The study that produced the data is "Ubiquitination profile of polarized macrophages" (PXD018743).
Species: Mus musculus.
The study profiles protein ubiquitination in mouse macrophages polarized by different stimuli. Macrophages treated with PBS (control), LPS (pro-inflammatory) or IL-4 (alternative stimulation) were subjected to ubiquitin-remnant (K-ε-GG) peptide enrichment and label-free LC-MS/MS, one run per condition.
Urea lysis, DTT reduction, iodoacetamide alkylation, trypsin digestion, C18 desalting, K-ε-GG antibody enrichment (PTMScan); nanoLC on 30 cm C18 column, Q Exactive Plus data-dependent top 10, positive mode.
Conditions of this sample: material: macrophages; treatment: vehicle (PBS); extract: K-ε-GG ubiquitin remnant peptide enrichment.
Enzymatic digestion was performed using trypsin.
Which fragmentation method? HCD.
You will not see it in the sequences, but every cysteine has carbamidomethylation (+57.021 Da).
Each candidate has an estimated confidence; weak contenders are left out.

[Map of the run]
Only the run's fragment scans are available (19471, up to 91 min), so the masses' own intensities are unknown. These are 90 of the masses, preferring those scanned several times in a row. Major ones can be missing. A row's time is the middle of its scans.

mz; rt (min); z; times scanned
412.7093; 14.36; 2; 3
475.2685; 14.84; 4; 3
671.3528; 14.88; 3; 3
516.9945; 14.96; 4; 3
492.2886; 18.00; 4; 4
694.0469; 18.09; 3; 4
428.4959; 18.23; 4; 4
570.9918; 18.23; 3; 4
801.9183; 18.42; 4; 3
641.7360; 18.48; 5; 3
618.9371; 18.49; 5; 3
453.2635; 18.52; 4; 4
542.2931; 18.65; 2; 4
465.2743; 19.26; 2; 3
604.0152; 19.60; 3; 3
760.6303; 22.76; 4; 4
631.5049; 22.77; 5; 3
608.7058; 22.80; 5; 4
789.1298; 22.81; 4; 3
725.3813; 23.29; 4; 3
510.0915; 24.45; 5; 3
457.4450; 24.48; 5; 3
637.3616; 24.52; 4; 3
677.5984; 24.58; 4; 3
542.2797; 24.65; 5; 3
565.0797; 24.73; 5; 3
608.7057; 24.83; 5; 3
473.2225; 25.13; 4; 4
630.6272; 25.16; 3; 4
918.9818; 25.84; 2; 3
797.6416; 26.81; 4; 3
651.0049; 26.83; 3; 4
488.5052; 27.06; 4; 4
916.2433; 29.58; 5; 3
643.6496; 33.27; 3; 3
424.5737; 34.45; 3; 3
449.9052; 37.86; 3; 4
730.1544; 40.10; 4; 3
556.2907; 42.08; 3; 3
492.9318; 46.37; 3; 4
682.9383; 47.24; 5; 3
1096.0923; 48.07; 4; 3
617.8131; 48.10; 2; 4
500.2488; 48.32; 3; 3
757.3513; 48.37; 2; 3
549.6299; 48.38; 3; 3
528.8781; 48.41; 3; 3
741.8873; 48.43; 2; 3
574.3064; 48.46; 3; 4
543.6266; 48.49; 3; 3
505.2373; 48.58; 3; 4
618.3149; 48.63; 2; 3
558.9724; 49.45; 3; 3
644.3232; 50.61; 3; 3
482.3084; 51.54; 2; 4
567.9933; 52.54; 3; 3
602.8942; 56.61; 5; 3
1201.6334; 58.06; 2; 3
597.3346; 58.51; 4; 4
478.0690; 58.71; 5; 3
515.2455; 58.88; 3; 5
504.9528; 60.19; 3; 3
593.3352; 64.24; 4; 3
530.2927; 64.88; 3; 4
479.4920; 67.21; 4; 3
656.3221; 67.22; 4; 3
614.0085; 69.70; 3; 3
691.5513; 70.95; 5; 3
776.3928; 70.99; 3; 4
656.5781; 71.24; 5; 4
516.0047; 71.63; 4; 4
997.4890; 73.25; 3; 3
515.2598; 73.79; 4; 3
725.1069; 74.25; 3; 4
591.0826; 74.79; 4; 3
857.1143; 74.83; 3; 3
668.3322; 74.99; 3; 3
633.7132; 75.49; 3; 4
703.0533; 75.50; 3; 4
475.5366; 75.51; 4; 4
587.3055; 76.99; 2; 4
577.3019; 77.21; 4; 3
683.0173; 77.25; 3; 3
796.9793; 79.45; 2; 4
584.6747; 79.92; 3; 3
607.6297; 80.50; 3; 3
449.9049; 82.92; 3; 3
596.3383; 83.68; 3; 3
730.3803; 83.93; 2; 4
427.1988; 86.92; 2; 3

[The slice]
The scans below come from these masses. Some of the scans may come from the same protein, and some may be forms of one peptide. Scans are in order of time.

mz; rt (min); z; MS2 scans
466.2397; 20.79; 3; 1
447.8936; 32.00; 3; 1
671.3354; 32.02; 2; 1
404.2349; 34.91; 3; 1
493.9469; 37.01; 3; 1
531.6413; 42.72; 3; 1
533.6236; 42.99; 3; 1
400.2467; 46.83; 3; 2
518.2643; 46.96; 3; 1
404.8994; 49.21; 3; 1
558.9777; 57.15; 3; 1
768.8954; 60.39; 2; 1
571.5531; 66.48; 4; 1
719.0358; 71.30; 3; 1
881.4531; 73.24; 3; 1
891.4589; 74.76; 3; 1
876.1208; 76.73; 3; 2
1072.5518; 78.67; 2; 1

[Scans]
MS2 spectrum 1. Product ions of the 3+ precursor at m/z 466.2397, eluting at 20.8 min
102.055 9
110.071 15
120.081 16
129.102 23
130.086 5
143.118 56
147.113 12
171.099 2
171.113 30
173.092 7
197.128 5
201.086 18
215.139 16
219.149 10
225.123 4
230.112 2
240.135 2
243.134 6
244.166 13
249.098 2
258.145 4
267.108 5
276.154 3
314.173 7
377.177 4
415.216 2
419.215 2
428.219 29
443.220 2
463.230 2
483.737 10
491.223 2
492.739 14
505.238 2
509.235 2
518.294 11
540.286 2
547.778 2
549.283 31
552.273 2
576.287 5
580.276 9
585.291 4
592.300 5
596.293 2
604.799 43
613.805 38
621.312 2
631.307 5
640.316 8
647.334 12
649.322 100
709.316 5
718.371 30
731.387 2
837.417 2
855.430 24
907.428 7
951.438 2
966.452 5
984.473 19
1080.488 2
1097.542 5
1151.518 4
Peak annotations: y10^2 649.322 | a2 143.118 | y9-H2O^2 604.799 | y9^2 613.805 | y8^2 549.283 | b2 171.113 | y5 718.371 | y6^2 428.219 | y6 855.430 | y1-H2O 129.102 | y7 984.473 | int AE 201.086 | int EI-CO 215.139 | immonium H 110.071 | y7^2 492.739 | y4 647.334 | y1 147.113 | y3 518.294 | y7-H2O^2 483.737 | immonium E 102.055 | y10-H2O^2 640.316 | int AE-CO 173.092 | int AEI 314.173 | int EI 243.134 | y1-NH3 130.086 | int EH 267.108 | y2-H2O 258.145 | int EI-H2O 225.123 | y2 276.154 | y6-H2O 837.417 | int EH-H2O 249.098 | int EIEH 509.235 | b9-H2O^2 552.273 | y6-H2O^2 419.215
Ranked matches:
  VAEIEHAEK(+114.04)EK [99%]

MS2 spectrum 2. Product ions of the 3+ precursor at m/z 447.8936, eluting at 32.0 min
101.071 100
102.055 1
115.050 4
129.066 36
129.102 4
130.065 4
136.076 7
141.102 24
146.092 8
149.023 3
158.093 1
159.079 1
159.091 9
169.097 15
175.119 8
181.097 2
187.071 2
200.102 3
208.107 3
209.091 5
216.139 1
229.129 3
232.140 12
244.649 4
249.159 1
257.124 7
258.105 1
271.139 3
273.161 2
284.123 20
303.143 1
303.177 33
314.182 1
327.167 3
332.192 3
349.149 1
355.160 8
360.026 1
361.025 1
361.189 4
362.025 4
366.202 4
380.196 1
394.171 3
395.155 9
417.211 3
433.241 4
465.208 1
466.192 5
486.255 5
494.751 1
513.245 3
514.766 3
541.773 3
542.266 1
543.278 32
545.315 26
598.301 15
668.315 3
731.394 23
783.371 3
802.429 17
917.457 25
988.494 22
Peak annotations: a2 101.071 | b2 129.066 | y3 303.177 | y9^2 543.278 | y4 545.315 | y7 917.457 | int PA-CO 141.102 | y5 731.394 | y8 988.494 | int PAD 284.123 | y6 802.429 | int PA 169.097 | y10-H2O^2 598.301 | y2 232.140 | immonium W 159.091 | int PADA 355.160 | y1 175.119 | b3 257.124 | y5^2 366.202 | a3 229.129 | int AQ 200.102 | y4^2 273.161 | int AD 187.071 | y1-NH3 158.093 | y8^2 494.751 | int K(+114.04)A 314.182
Ranked matches:
  GAQPADAWK(+114.04)AGR [99%]

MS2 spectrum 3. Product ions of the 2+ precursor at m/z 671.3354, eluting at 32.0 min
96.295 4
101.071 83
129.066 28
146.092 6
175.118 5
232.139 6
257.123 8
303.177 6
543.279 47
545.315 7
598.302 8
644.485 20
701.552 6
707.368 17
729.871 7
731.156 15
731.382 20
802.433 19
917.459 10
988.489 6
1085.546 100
Same neutral mass as scan 2, at another charge and at about the same time. Shared peaks include that scan's y2, y3, y4, y5, y6, y7, y8 and y9^2.
Peak annotations: y9 1085.546 | a2 101.071 | y9^2 543.279 | b2 129.066 | y5 731.382 | y6 802.433 | y7 917.459 | y10-H2O^2 598.302 | b3 257.123 | y4 545.315 | y8 988.489 | y2 232.139 | y3 303.177 | y1 175.118
Ranked matches:
  GAQPADAWK(+114.04)AGR [99%]

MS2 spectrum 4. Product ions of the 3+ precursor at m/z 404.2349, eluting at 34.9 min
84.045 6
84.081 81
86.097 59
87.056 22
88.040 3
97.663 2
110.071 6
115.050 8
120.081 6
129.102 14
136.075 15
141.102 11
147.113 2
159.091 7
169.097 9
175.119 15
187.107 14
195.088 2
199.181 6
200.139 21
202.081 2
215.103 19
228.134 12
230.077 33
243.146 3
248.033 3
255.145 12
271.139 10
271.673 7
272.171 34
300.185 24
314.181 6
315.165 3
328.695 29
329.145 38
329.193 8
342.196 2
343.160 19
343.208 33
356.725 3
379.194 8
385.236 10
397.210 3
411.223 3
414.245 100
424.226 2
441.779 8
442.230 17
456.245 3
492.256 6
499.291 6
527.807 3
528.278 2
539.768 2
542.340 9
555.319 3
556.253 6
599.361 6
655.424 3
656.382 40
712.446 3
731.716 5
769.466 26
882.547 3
Peak annotations: y4 414.245 | immonium L/I 86.097 | y5 656.382 | b3 329.145 | y2 272.171 | y3 343.208 | int DN 230.077 | y5^2 328.695 | y6 769.466 | immonium N 87.056 | int NI-CO 200.139 | b2 215.103 | int DNI 343.160 | b4 442.230 | y1 175.119 | a2 187.107 | y2-NH3 255.145 | int NI 228.134 | int AP-CO 141.102 | y6^2 385.236 | int AP 169.097 | y7^2 441.779 | int K(+114.04)A 314.181 | immonium D 88.040 | int DNII 456.245 | b5 555.319 | y7 882.547 | int DN-CO 202.081
Ranked matches:
  VDNIIK(+114.04)AAPR [99%]

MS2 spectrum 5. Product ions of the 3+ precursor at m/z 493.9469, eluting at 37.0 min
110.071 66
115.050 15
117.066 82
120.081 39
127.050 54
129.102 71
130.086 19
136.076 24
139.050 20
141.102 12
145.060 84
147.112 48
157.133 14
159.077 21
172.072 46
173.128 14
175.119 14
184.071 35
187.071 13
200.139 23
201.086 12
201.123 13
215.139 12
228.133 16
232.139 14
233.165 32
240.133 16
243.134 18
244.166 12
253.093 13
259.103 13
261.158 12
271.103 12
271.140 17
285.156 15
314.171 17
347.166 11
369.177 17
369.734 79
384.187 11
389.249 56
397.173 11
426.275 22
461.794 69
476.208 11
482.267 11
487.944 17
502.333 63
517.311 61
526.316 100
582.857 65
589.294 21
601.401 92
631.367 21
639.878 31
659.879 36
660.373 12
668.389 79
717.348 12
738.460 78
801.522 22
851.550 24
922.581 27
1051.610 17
Peak annotations: y8^2 526.316 | y4 601.401 | b2 145.060 | a2 117.066 | y11^2 668.389 | y5^2 369.734 | y5 738.460 | y1-H2O 129.102 | y7^2 461.794 | immonium H 110.071 | y9^2 582.857 | y3 502.333 | y8-H2O^2 517.311 | y2 389.249 | b2-H2O 127.050 | y1 147.112 | int GN 172.072 | y11-NH3^2 659.879 | b3-H2O 184.071 | y10^2 639.878 | y7 922.581 | y6 851.550 | int NL-CO 200.139 | y6^2 426.275 | y10-NH3^2 631.367 | y1-NH3 130.086 | int LE 243.134 | precursor-H2O^3 487.944 | int LEA 314.171 | int NL 228.133 | int GNL 285.156 | int SGN 259.103 | int EA 201.086 | int LE-CO 215.139
Ranked matches:
  GSGNLEAIHVIK(+114.04)K [99%]

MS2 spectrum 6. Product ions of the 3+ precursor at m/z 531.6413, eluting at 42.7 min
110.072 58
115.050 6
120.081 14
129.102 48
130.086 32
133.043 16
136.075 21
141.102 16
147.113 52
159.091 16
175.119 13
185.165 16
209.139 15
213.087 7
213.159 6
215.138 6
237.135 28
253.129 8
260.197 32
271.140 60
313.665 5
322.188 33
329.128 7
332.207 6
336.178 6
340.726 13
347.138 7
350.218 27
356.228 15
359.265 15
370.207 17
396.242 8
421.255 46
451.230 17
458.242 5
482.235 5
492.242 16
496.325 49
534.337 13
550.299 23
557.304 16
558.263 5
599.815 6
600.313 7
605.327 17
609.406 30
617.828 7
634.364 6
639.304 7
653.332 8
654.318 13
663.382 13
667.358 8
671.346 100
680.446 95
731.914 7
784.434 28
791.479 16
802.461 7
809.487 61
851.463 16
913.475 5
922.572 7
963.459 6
Peak annotations: b6 671.346 | y6 680.446 | y7 809.487 | immonium H 110.072 | y1 147.113 | y4 496.325 | y1-H2O 129.102 | int AIHV 421.255 | int AIH 322.188 | y2 260.197 | y1-NH3 130.086 | y5 609.406 | b7 784.434 | int HV 237.135 | int IHV 350.218 | int EAIH 451.230 | b5 557.304 | int VI-CO 185.165 | y7-H2O 791.479 | int HV-CO 209.139 | y3 359.265 | b2 356.228 | b6-NH3 654.318 | y6^2 340.726 | y7-H2O^2 396.242 | b12^2 667.358 | b6-H2O 653.332 | y8 922.572 | y13-NH3^2 731.914 | b11^2 617.828 | b6^2 336.178 | int VI 213.159 | b8 913.475
Ranked matches:
  LK(+114.04)GSGNLEAIHVIK [99%]

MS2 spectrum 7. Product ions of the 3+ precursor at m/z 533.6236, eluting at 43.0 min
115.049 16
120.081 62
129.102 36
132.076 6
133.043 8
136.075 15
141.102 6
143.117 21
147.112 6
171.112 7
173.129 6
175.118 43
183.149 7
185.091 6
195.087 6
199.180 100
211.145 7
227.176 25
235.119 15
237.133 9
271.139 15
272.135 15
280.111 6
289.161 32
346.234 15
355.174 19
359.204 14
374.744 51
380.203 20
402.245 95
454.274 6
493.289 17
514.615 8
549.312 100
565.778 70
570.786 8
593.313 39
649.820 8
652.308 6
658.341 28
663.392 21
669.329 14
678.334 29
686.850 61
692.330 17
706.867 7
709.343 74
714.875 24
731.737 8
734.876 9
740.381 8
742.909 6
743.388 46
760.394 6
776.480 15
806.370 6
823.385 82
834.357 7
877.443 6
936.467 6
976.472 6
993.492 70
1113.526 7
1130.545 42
Peak annotations: a2 199.180 | y4 549.312 | y3 402.245 | y6 823.385 | y5 709.343 | y9^2 565.778 | y8 993.492 | immonium F 120.081 | y10^2 686.850 | y11^2 743.388 | y1 175.118 | y9 1130.545 | y2 289.161 | y10-NH3^2 678.334 | b2 227.176 | b5 663.392 | int GI-CO 143.117 | int K(+114.04)H 380.203 | y5^2 355.174 | int LK(+114.04)H 493.289 | b6 776.480 | y2-NH3 272.135 | y11-NH3^2 734.876 | immonium C(cam) 133.043 | y9-NH3 1113.526 | int GI 171.112 | int HG 195.087 | y8-NH3 976.472 | y7 936.467
Ranked matches:
  ILK(+114.04)HGINCFINR [99%]

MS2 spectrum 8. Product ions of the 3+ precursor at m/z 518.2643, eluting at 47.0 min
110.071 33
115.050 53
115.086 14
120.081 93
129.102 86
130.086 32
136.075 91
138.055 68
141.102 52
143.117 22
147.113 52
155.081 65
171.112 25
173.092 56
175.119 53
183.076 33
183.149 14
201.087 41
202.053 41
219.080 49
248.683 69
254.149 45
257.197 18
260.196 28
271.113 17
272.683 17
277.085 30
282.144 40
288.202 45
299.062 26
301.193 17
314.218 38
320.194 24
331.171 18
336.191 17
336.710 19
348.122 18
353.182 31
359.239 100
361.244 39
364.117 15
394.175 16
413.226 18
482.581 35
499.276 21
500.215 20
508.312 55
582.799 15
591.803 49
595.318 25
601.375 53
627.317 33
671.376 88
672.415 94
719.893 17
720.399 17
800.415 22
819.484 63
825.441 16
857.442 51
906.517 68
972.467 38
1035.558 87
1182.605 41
Peak annotations: y3 359.239 | y5 672.415 | immonium F 120.081 | y8 1035.558 | y7 906.517 | y6 819.484 | a2 173.092 | y4 601.375 | y1 175.119 | int AM(+15.99) 219.080 | y9^2 591.803 | y2 288.202 | b2 201.087 | b3-H2O 282.144 | y10^2 627.317 | b2-H2O 183.076 | b4-H2O 353.182 | int M(+15.99)E 277.085 | int AV 171.112 | y10-CH4SO^2 595.318 | int AV-CO 143.117 | b5-H2O 500.215 | y5^2 336.710 | int AM(+15.99)E 348.122 | y4^2 301.193 | y9-H2O^2 582.799 | int M(+15.99)ES 364.117
Ranked matches:
  EAVAM(+15.99)ESFAK(+114.04)ALR [99%]

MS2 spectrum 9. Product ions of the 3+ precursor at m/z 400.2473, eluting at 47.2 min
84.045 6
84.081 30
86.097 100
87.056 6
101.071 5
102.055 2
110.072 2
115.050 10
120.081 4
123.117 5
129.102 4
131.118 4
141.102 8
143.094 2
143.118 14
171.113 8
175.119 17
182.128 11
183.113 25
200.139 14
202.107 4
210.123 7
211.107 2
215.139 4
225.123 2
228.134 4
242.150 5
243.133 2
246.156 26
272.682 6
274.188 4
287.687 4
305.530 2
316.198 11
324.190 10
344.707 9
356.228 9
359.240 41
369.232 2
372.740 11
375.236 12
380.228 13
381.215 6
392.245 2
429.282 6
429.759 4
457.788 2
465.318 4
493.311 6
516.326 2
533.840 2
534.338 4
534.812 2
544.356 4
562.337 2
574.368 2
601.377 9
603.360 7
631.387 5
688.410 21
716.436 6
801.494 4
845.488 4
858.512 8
Peak annotations: immonium L/I 86.097 | y3 359.240 | y2 246.156 | y5 688.410 | y1 175.119 | int LG-CO 143.118 | a2 200.139 | b4-H2O 380.228 | b3-NH3 324.190 | y5^2 344.707 | int K(+114.04)L 356.228 | y4 601.377 | int LG 171.113 | y7 858.512 | b2-H2O 210.123 | b5-H2O 493.311 | b4-NH3 381.215 | immonium Q-NH3 84.045 | a1 101.071 | b2 228.134 | y6 801.494 | y7^2 429.759 | y6-H2O^2 392.245 | b2-NH3 211.107
Ranked matches:
  QVLGLSK(+114.04)LAR [99%]

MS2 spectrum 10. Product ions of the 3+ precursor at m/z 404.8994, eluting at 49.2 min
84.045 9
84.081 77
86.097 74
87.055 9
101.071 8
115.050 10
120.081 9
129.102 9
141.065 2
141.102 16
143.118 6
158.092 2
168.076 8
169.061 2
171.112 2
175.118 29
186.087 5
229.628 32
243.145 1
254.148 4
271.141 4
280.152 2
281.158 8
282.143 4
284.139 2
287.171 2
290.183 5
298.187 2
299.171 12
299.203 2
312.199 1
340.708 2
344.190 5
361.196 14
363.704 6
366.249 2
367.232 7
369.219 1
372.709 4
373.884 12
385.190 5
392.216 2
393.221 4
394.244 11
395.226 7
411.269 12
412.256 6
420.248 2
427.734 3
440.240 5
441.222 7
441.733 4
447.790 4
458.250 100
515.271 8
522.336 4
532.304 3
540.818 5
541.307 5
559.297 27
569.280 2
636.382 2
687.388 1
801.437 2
Peak annotations: y3 458.250 | immonium L/I 86.097 | y3^2 229.628 | y1 175.118 | y4 559.297 | y2 361.196 | b3 299.171 | b4-H2O 394.244 | immonium Q-NH3 84.045 | b3-H2O 281.158 | a1 101.071 | b2-H2O 168.076 | y3-NH3 441.222 | b4-NH3 395.226 | int GL-CO 143.118 | b4 412.256 | y3-H2O 440.240 | int K(+114.04)T 344.190 | b2 186.087 | b3-NH3 282.143 | y4^2 280.152 | b5-H2O 636.382 | a2 158.092 | y5 801.437 | y5-H2O^2 392.216 | int GL 171.112 | b2-NH3 169.061 | int PW 284.139 | b6-H2O^2 369.219
Ranked matches:
  QGLLK(+114.04)TPWR [99%]

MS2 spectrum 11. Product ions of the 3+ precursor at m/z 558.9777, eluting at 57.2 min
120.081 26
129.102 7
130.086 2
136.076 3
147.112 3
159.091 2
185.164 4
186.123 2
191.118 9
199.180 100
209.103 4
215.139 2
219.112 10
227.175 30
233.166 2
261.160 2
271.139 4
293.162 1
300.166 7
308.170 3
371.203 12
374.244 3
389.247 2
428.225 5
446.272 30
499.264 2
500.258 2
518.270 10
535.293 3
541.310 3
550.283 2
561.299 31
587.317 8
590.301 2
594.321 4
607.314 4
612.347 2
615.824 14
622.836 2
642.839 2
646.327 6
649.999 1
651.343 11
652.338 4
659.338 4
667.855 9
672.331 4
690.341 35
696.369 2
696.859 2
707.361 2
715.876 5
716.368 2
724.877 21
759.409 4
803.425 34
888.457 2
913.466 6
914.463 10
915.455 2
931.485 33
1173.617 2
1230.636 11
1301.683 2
Peak annotations: no ion series assigned
Ranked matches: none found

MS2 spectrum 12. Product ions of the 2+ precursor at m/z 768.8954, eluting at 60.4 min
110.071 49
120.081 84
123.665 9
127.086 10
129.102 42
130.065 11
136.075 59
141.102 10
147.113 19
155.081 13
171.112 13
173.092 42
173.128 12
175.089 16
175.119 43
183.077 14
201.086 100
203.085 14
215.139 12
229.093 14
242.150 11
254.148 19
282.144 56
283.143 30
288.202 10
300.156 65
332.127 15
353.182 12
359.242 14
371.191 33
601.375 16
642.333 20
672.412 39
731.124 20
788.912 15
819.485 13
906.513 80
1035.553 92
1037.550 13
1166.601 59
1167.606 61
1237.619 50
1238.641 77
Against scan 8, the neutral mass is about 15.99 Da lighter. The peaks in common include that scan's y1, y2, y3, y4, y5, y6, y7 and y8.
Peak annotations: b2 201.086 | y8 1035.553 | immonium F 120.081 | y7 906.513 | b3 300.156 | y9+i 1167.606 | y9 1166.601 | b3-H2O 282.144 | y10 1237.619 | y1 175.119 | a2 173.092 | y5 672.412 | b4 371.191 | int AM-CO 175.089 | y4 601.375 | int AME 332.127 | int AM 203.085 | y3 359.242 | b2-H2O 183.077 | int AV 171.112 | y6 819.485 | b4-H2O 353.182 | int AVA 242.150 | y2 288.202
Ranked matches:
  EAVAMESFAK(+114.04)ALR [99%]

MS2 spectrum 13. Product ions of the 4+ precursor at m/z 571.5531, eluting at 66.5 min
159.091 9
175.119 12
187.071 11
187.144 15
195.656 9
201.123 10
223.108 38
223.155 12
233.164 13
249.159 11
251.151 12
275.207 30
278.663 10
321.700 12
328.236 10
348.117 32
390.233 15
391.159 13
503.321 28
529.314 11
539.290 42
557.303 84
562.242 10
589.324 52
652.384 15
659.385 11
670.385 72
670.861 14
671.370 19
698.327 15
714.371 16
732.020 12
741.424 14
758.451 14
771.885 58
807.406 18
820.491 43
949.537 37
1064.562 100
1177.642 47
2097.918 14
Peak annotations: y9 1064.562 | b5 557.303 | b6 670.385 | y13^2 771.885 | y10^2 589.324 | y10 1177.642 | y7 820.491 | b5-H2O 539.290 | y8 949.537 | y2 275.207 | y4 503.321 | y14^2 807.406 | y12^2 714.371 | y3 390.233 | b6-H2O 652.384 | y11^2 670.861 | b7 741.424 | int AD 187.071 | a2 328.236 | int SL 201.123
Ranked matches:
  K(+114.04)LGGSLADSYLDEGFLLDKK [99%]

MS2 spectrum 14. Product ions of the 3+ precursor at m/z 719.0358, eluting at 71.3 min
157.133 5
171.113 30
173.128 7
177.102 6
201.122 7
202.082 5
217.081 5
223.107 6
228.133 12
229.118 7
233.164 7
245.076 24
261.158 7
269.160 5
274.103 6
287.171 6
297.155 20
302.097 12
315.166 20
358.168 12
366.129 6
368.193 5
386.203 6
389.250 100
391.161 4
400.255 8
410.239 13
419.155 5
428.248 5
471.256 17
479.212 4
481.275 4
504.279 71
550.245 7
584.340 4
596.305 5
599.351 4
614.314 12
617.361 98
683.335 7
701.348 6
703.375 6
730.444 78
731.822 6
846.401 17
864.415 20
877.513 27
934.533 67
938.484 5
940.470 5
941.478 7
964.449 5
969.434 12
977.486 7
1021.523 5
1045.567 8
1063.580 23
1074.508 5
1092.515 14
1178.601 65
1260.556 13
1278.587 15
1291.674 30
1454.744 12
Peak annotations: y2 389.250 | y4 617.361 | y5 730.444 | y3 504.279 | y7 934.533 | y9 1178.601 | y10 1291.674 | b2 171.113 | y6 877.513 | int DE 245.076 | y8 1063.580 | b9 864.415 | b4 315.166 | b4-H2O 297.155 | int LDK(+114.04) 471.256 | b9-H2O 846.401 | b13 1278.587 | b11 1092.515 | b13-H2O 1260.556 | b5-H2O 410.239 | y11 1454.744 | b7 614.314 | int DEG 302.097 | b3 228.133 | y8-H2O 1045.567 | a5 400.255 | b8-H2O 683.335 | b10 977.486 | int FL 261.158 | int SL 201.122 | int SL-CO 173.128 | int LD 229.118 | int FL-CO 233.164 | int ADS 274.103 | int DSY 366.129 | b8 701.348 | a4 287.171 | y18^2 1021.523 | b7-H2O 596.305 | int DE-CO 217.081 | int GGS 202.082 | b11-H2O 1074.508 | b5 428.248 | int LLDK(+114.04) 584.340 | b6-H2O 481.275 | y4-H2O 599.351 | int DSYL 479.212
Ranked matches:
  LGGSLADSYLDEGFLLDK(+114.04)K [99%]

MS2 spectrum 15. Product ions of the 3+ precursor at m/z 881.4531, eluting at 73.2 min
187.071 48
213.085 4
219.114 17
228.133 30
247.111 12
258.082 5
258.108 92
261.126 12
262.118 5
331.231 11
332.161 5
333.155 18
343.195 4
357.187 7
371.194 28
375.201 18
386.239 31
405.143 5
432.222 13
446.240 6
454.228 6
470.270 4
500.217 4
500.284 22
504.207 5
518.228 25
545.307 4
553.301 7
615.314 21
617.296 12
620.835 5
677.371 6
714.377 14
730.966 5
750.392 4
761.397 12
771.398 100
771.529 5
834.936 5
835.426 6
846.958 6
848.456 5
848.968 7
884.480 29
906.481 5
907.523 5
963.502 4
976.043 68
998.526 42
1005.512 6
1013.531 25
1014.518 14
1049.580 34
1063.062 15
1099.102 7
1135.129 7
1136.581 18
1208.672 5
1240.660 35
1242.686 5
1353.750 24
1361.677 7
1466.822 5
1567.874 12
Peak annotations: y8 771.398 | b3 258.108 | b2 187.071 | y10 998.526 | y11 1240.660 | y4 386.239 | int NI 228.133 | y9 884.480 | b4 371.194 | y19^2 1013.531 | b5 518.228 | y12 1353.750 | y5 500.284 | y6 615.314 | y21^2 1136.581 | int M(+15.99)V-CO 219.114 | y20^2 1063.062 | b19^2 1014.518 | y7 714.377 | y14 1567.874 | b6 617.296 | int M(+15.99)V 247.111 | int LM(+15.99) 261.126 | int K(+114.04)N 357.187 | b5-CH4SO 454.228 | b19-H2O^2 1005.512 | y12^2 677.371 | y13 1466.822 | int ALM(+15.99) 332.161 | y11^2 620.835 | b5-H2O 500.217 | a4 343.195 | int LK(+114.04)N 470.270
Ranked matches:
  DAALM(+15.99)VTNDGATILK(+114.04)NIGVDNPAAK [99%]

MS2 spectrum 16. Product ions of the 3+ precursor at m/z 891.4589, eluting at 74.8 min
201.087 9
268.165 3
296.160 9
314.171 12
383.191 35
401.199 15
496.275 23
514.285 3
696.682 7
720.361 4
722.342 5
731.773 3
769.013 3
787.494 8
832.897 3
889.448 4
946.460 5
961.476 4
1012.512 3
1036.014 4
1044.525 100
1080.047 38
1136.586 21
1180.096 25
Peak annotations: y18^2 1044.525 | y19^2 1080.047 | b4-H2O 383.191 | y21^2 1180.096 | b5-H2O 496.275 | y20^2 1136.586 | b4 401.199 | b3 314.171 | b2 201.087 | b3-H2O 296.160 | y16^2 946.460 | y18-NH3^2 1036.014 | y8 961.476 | y15^2 889.448 | b5 514.285 | int APV 268.165 | y14^2 832.897
Ranked matches:
  (+42.01)-ASLSLAPVNIFK(+114.04)AGADEERAETAR [90%]

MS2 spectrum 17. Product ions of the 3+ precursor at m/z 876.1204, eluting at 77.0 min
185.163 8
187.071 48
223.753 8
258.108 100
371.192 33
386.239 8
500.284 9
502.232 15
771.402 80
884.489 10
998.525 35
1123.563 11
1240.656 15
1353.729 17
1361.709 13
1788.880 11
Relative to scan 15, the neutral mass is about 16.00 Da lighter. Recurring here: that scan's b4, y4, y5, y8, y9, y10, y11 and y12. Moved by the same mass: that scan's b5 to 502.232.
Peak annotations: b3 258.108 | y8 771.402 | b2 187.071 | y10 998.525 | b4 371.192 | y12 1353.729 | b5 502.232 | y11 1240.656 | y9 884.489 | y5 500.284 | y4 386.239
Ranked matches:
  DAALMVTNDGATILK(+114.04)NIGVDNPAAK [90%]

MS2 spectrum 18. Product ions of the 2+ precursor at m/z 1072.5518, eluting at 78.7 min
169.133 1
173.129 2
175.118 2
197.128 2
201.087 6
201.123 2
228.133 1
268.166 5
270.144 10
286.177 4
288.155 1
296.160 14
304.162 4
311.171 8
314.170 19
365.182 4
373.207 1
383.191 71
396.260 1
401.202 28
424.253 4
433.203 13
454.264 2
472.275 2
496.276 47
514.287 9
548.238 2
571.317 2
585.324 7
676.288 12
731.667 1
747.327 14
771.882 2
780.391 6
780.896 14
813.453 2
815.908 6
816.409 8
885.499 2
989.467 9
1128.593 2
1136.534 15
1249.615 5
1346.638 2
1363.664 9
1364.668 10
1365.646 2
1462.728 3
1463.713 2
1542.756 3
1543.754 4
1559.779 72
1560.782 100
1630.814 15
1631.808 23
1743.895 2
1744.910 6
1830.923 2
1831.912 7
Against scan 16, the neutral mass is about 528.27 Da lighter. The peaks in common include scan 16's b2, b3, b4 and b5. Moved by the same mass, divided by the ion's charge: scan 16's y8 to 433.203 (y3 here), y18^2 to 780.391 (y13^2 here), y19^2 to 815.908 (y14^2 here).
Peak annotations: y13+i 1560.782 | y13 1559.779 | b4-H2O 383.191 | b5-H2O 496.276 | b4 401.202 | y14+i 1631.808 | b3 314.170 | y14 1630.814 | y9 1136.534 | y7 747.327 | b3-H2O 296.160 | y3 433.203 | y6 676.288 | int SLS-H2O 270.144 | y11+i 1364.668 | y11 1363.664 | b5 514.287 | y8 989.467 | y14^2+i 816.409 | int PVN 311.171 | b6 585.324 | b2 201.087 | y13^2 780.391 | y14^2 815.908 | int APV 268.166 | y10 1249.615 | y2 304.162 | y13-NH3+i 1543.754 | a3 286.177 | int PVNI 424.253 | y13-NH3 1542.756 | y12 1462.728 | y15 1743.895 | y1 175.118 | int SL-CO 173.129 | y16 1830.923 | y13-NH3^2 771.882 | int SL 201.123 | y11-NH3 1346.638 | int PV 197.128 | int SLS 288.155 | int NI 228.133 | a4 373.207 | int PV-CO 169.133
Ranked matches:
  (+42.01)-ASLSLAPVNIFK(+114.04)AGADEER [99%]

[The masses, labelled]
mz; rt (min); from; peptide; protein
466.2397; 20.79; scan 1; VAEIEHAEK(+114.04)EK; Cct2
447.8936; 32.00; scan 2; GAQPADAWK(+114.04)AGR; Gch1
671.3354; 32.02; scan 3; GAQPADAWK(+114.04)AGR; Gch1
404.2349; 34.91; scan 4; VDNIIK(+114.04)AAPR; Cct2
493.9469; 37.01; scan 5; GSGNLEAIHVIK(+114.04)K; Cct2
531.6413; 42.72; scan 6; LK(+114.04)GSGNLEAIHVIK; Cct2
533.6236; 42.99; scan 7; ILK(+114.04)HGINCFINR; Cct2
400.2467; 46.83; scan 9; QVLGLSK(+114.04)LAR; Gch1
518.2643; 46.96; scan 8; EAVAM(+15.99)ESFAK(+114.04)ALR; Cct2
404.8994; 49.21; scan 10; QGLLK(+114.04)TPWR; Gch1
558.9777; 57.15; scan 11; unlabelled; -
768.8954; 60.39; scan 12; EAVAMESFAK(+114.04)ALR; Cct2
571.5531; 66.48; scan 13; K(+114.04)LGGSLADSYLDEGFLLDKK; Cct2
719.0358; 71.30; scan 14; LGGSLADSYLDEGFLLDK(+114.04)K; Cct2
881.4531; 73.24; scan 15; DAALM(+15.99)VTNDGATILK(+114.04)NIGVDNPAAK; Cct2
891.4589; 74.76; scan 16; (+42.01)-ASLSLAPVNIFK(+114.04)AGADEERAETAR; Cct2
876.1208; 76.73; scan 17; DAALMVTNDGATILK(+114.04)NIGVDNPAAK; Cct2
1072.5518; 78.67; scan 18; (+42.01)-ASLSLAPVNIFK(+114.04)AGADEER; Cct2

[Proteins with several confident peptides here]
- Scans 1, 4, 5, 6, 7, 8, 12, 13, 14, 15, 16, 17 and 18: 11 peptides of T-complex protein 1 subunit beta (Cct2, P80314). These scans cover residues 2-25, 58-82, 190-223, 264-274, 282-293, 432-444 and 517-526 of its 535 residues.
- Scans 2, 3, 9 and 10: 3 peptides of GTP cyclohydrolase 1 (Gch1, Q05915). These scans cover residues 37-48, 80-88 and 152-161 of its 241 residues.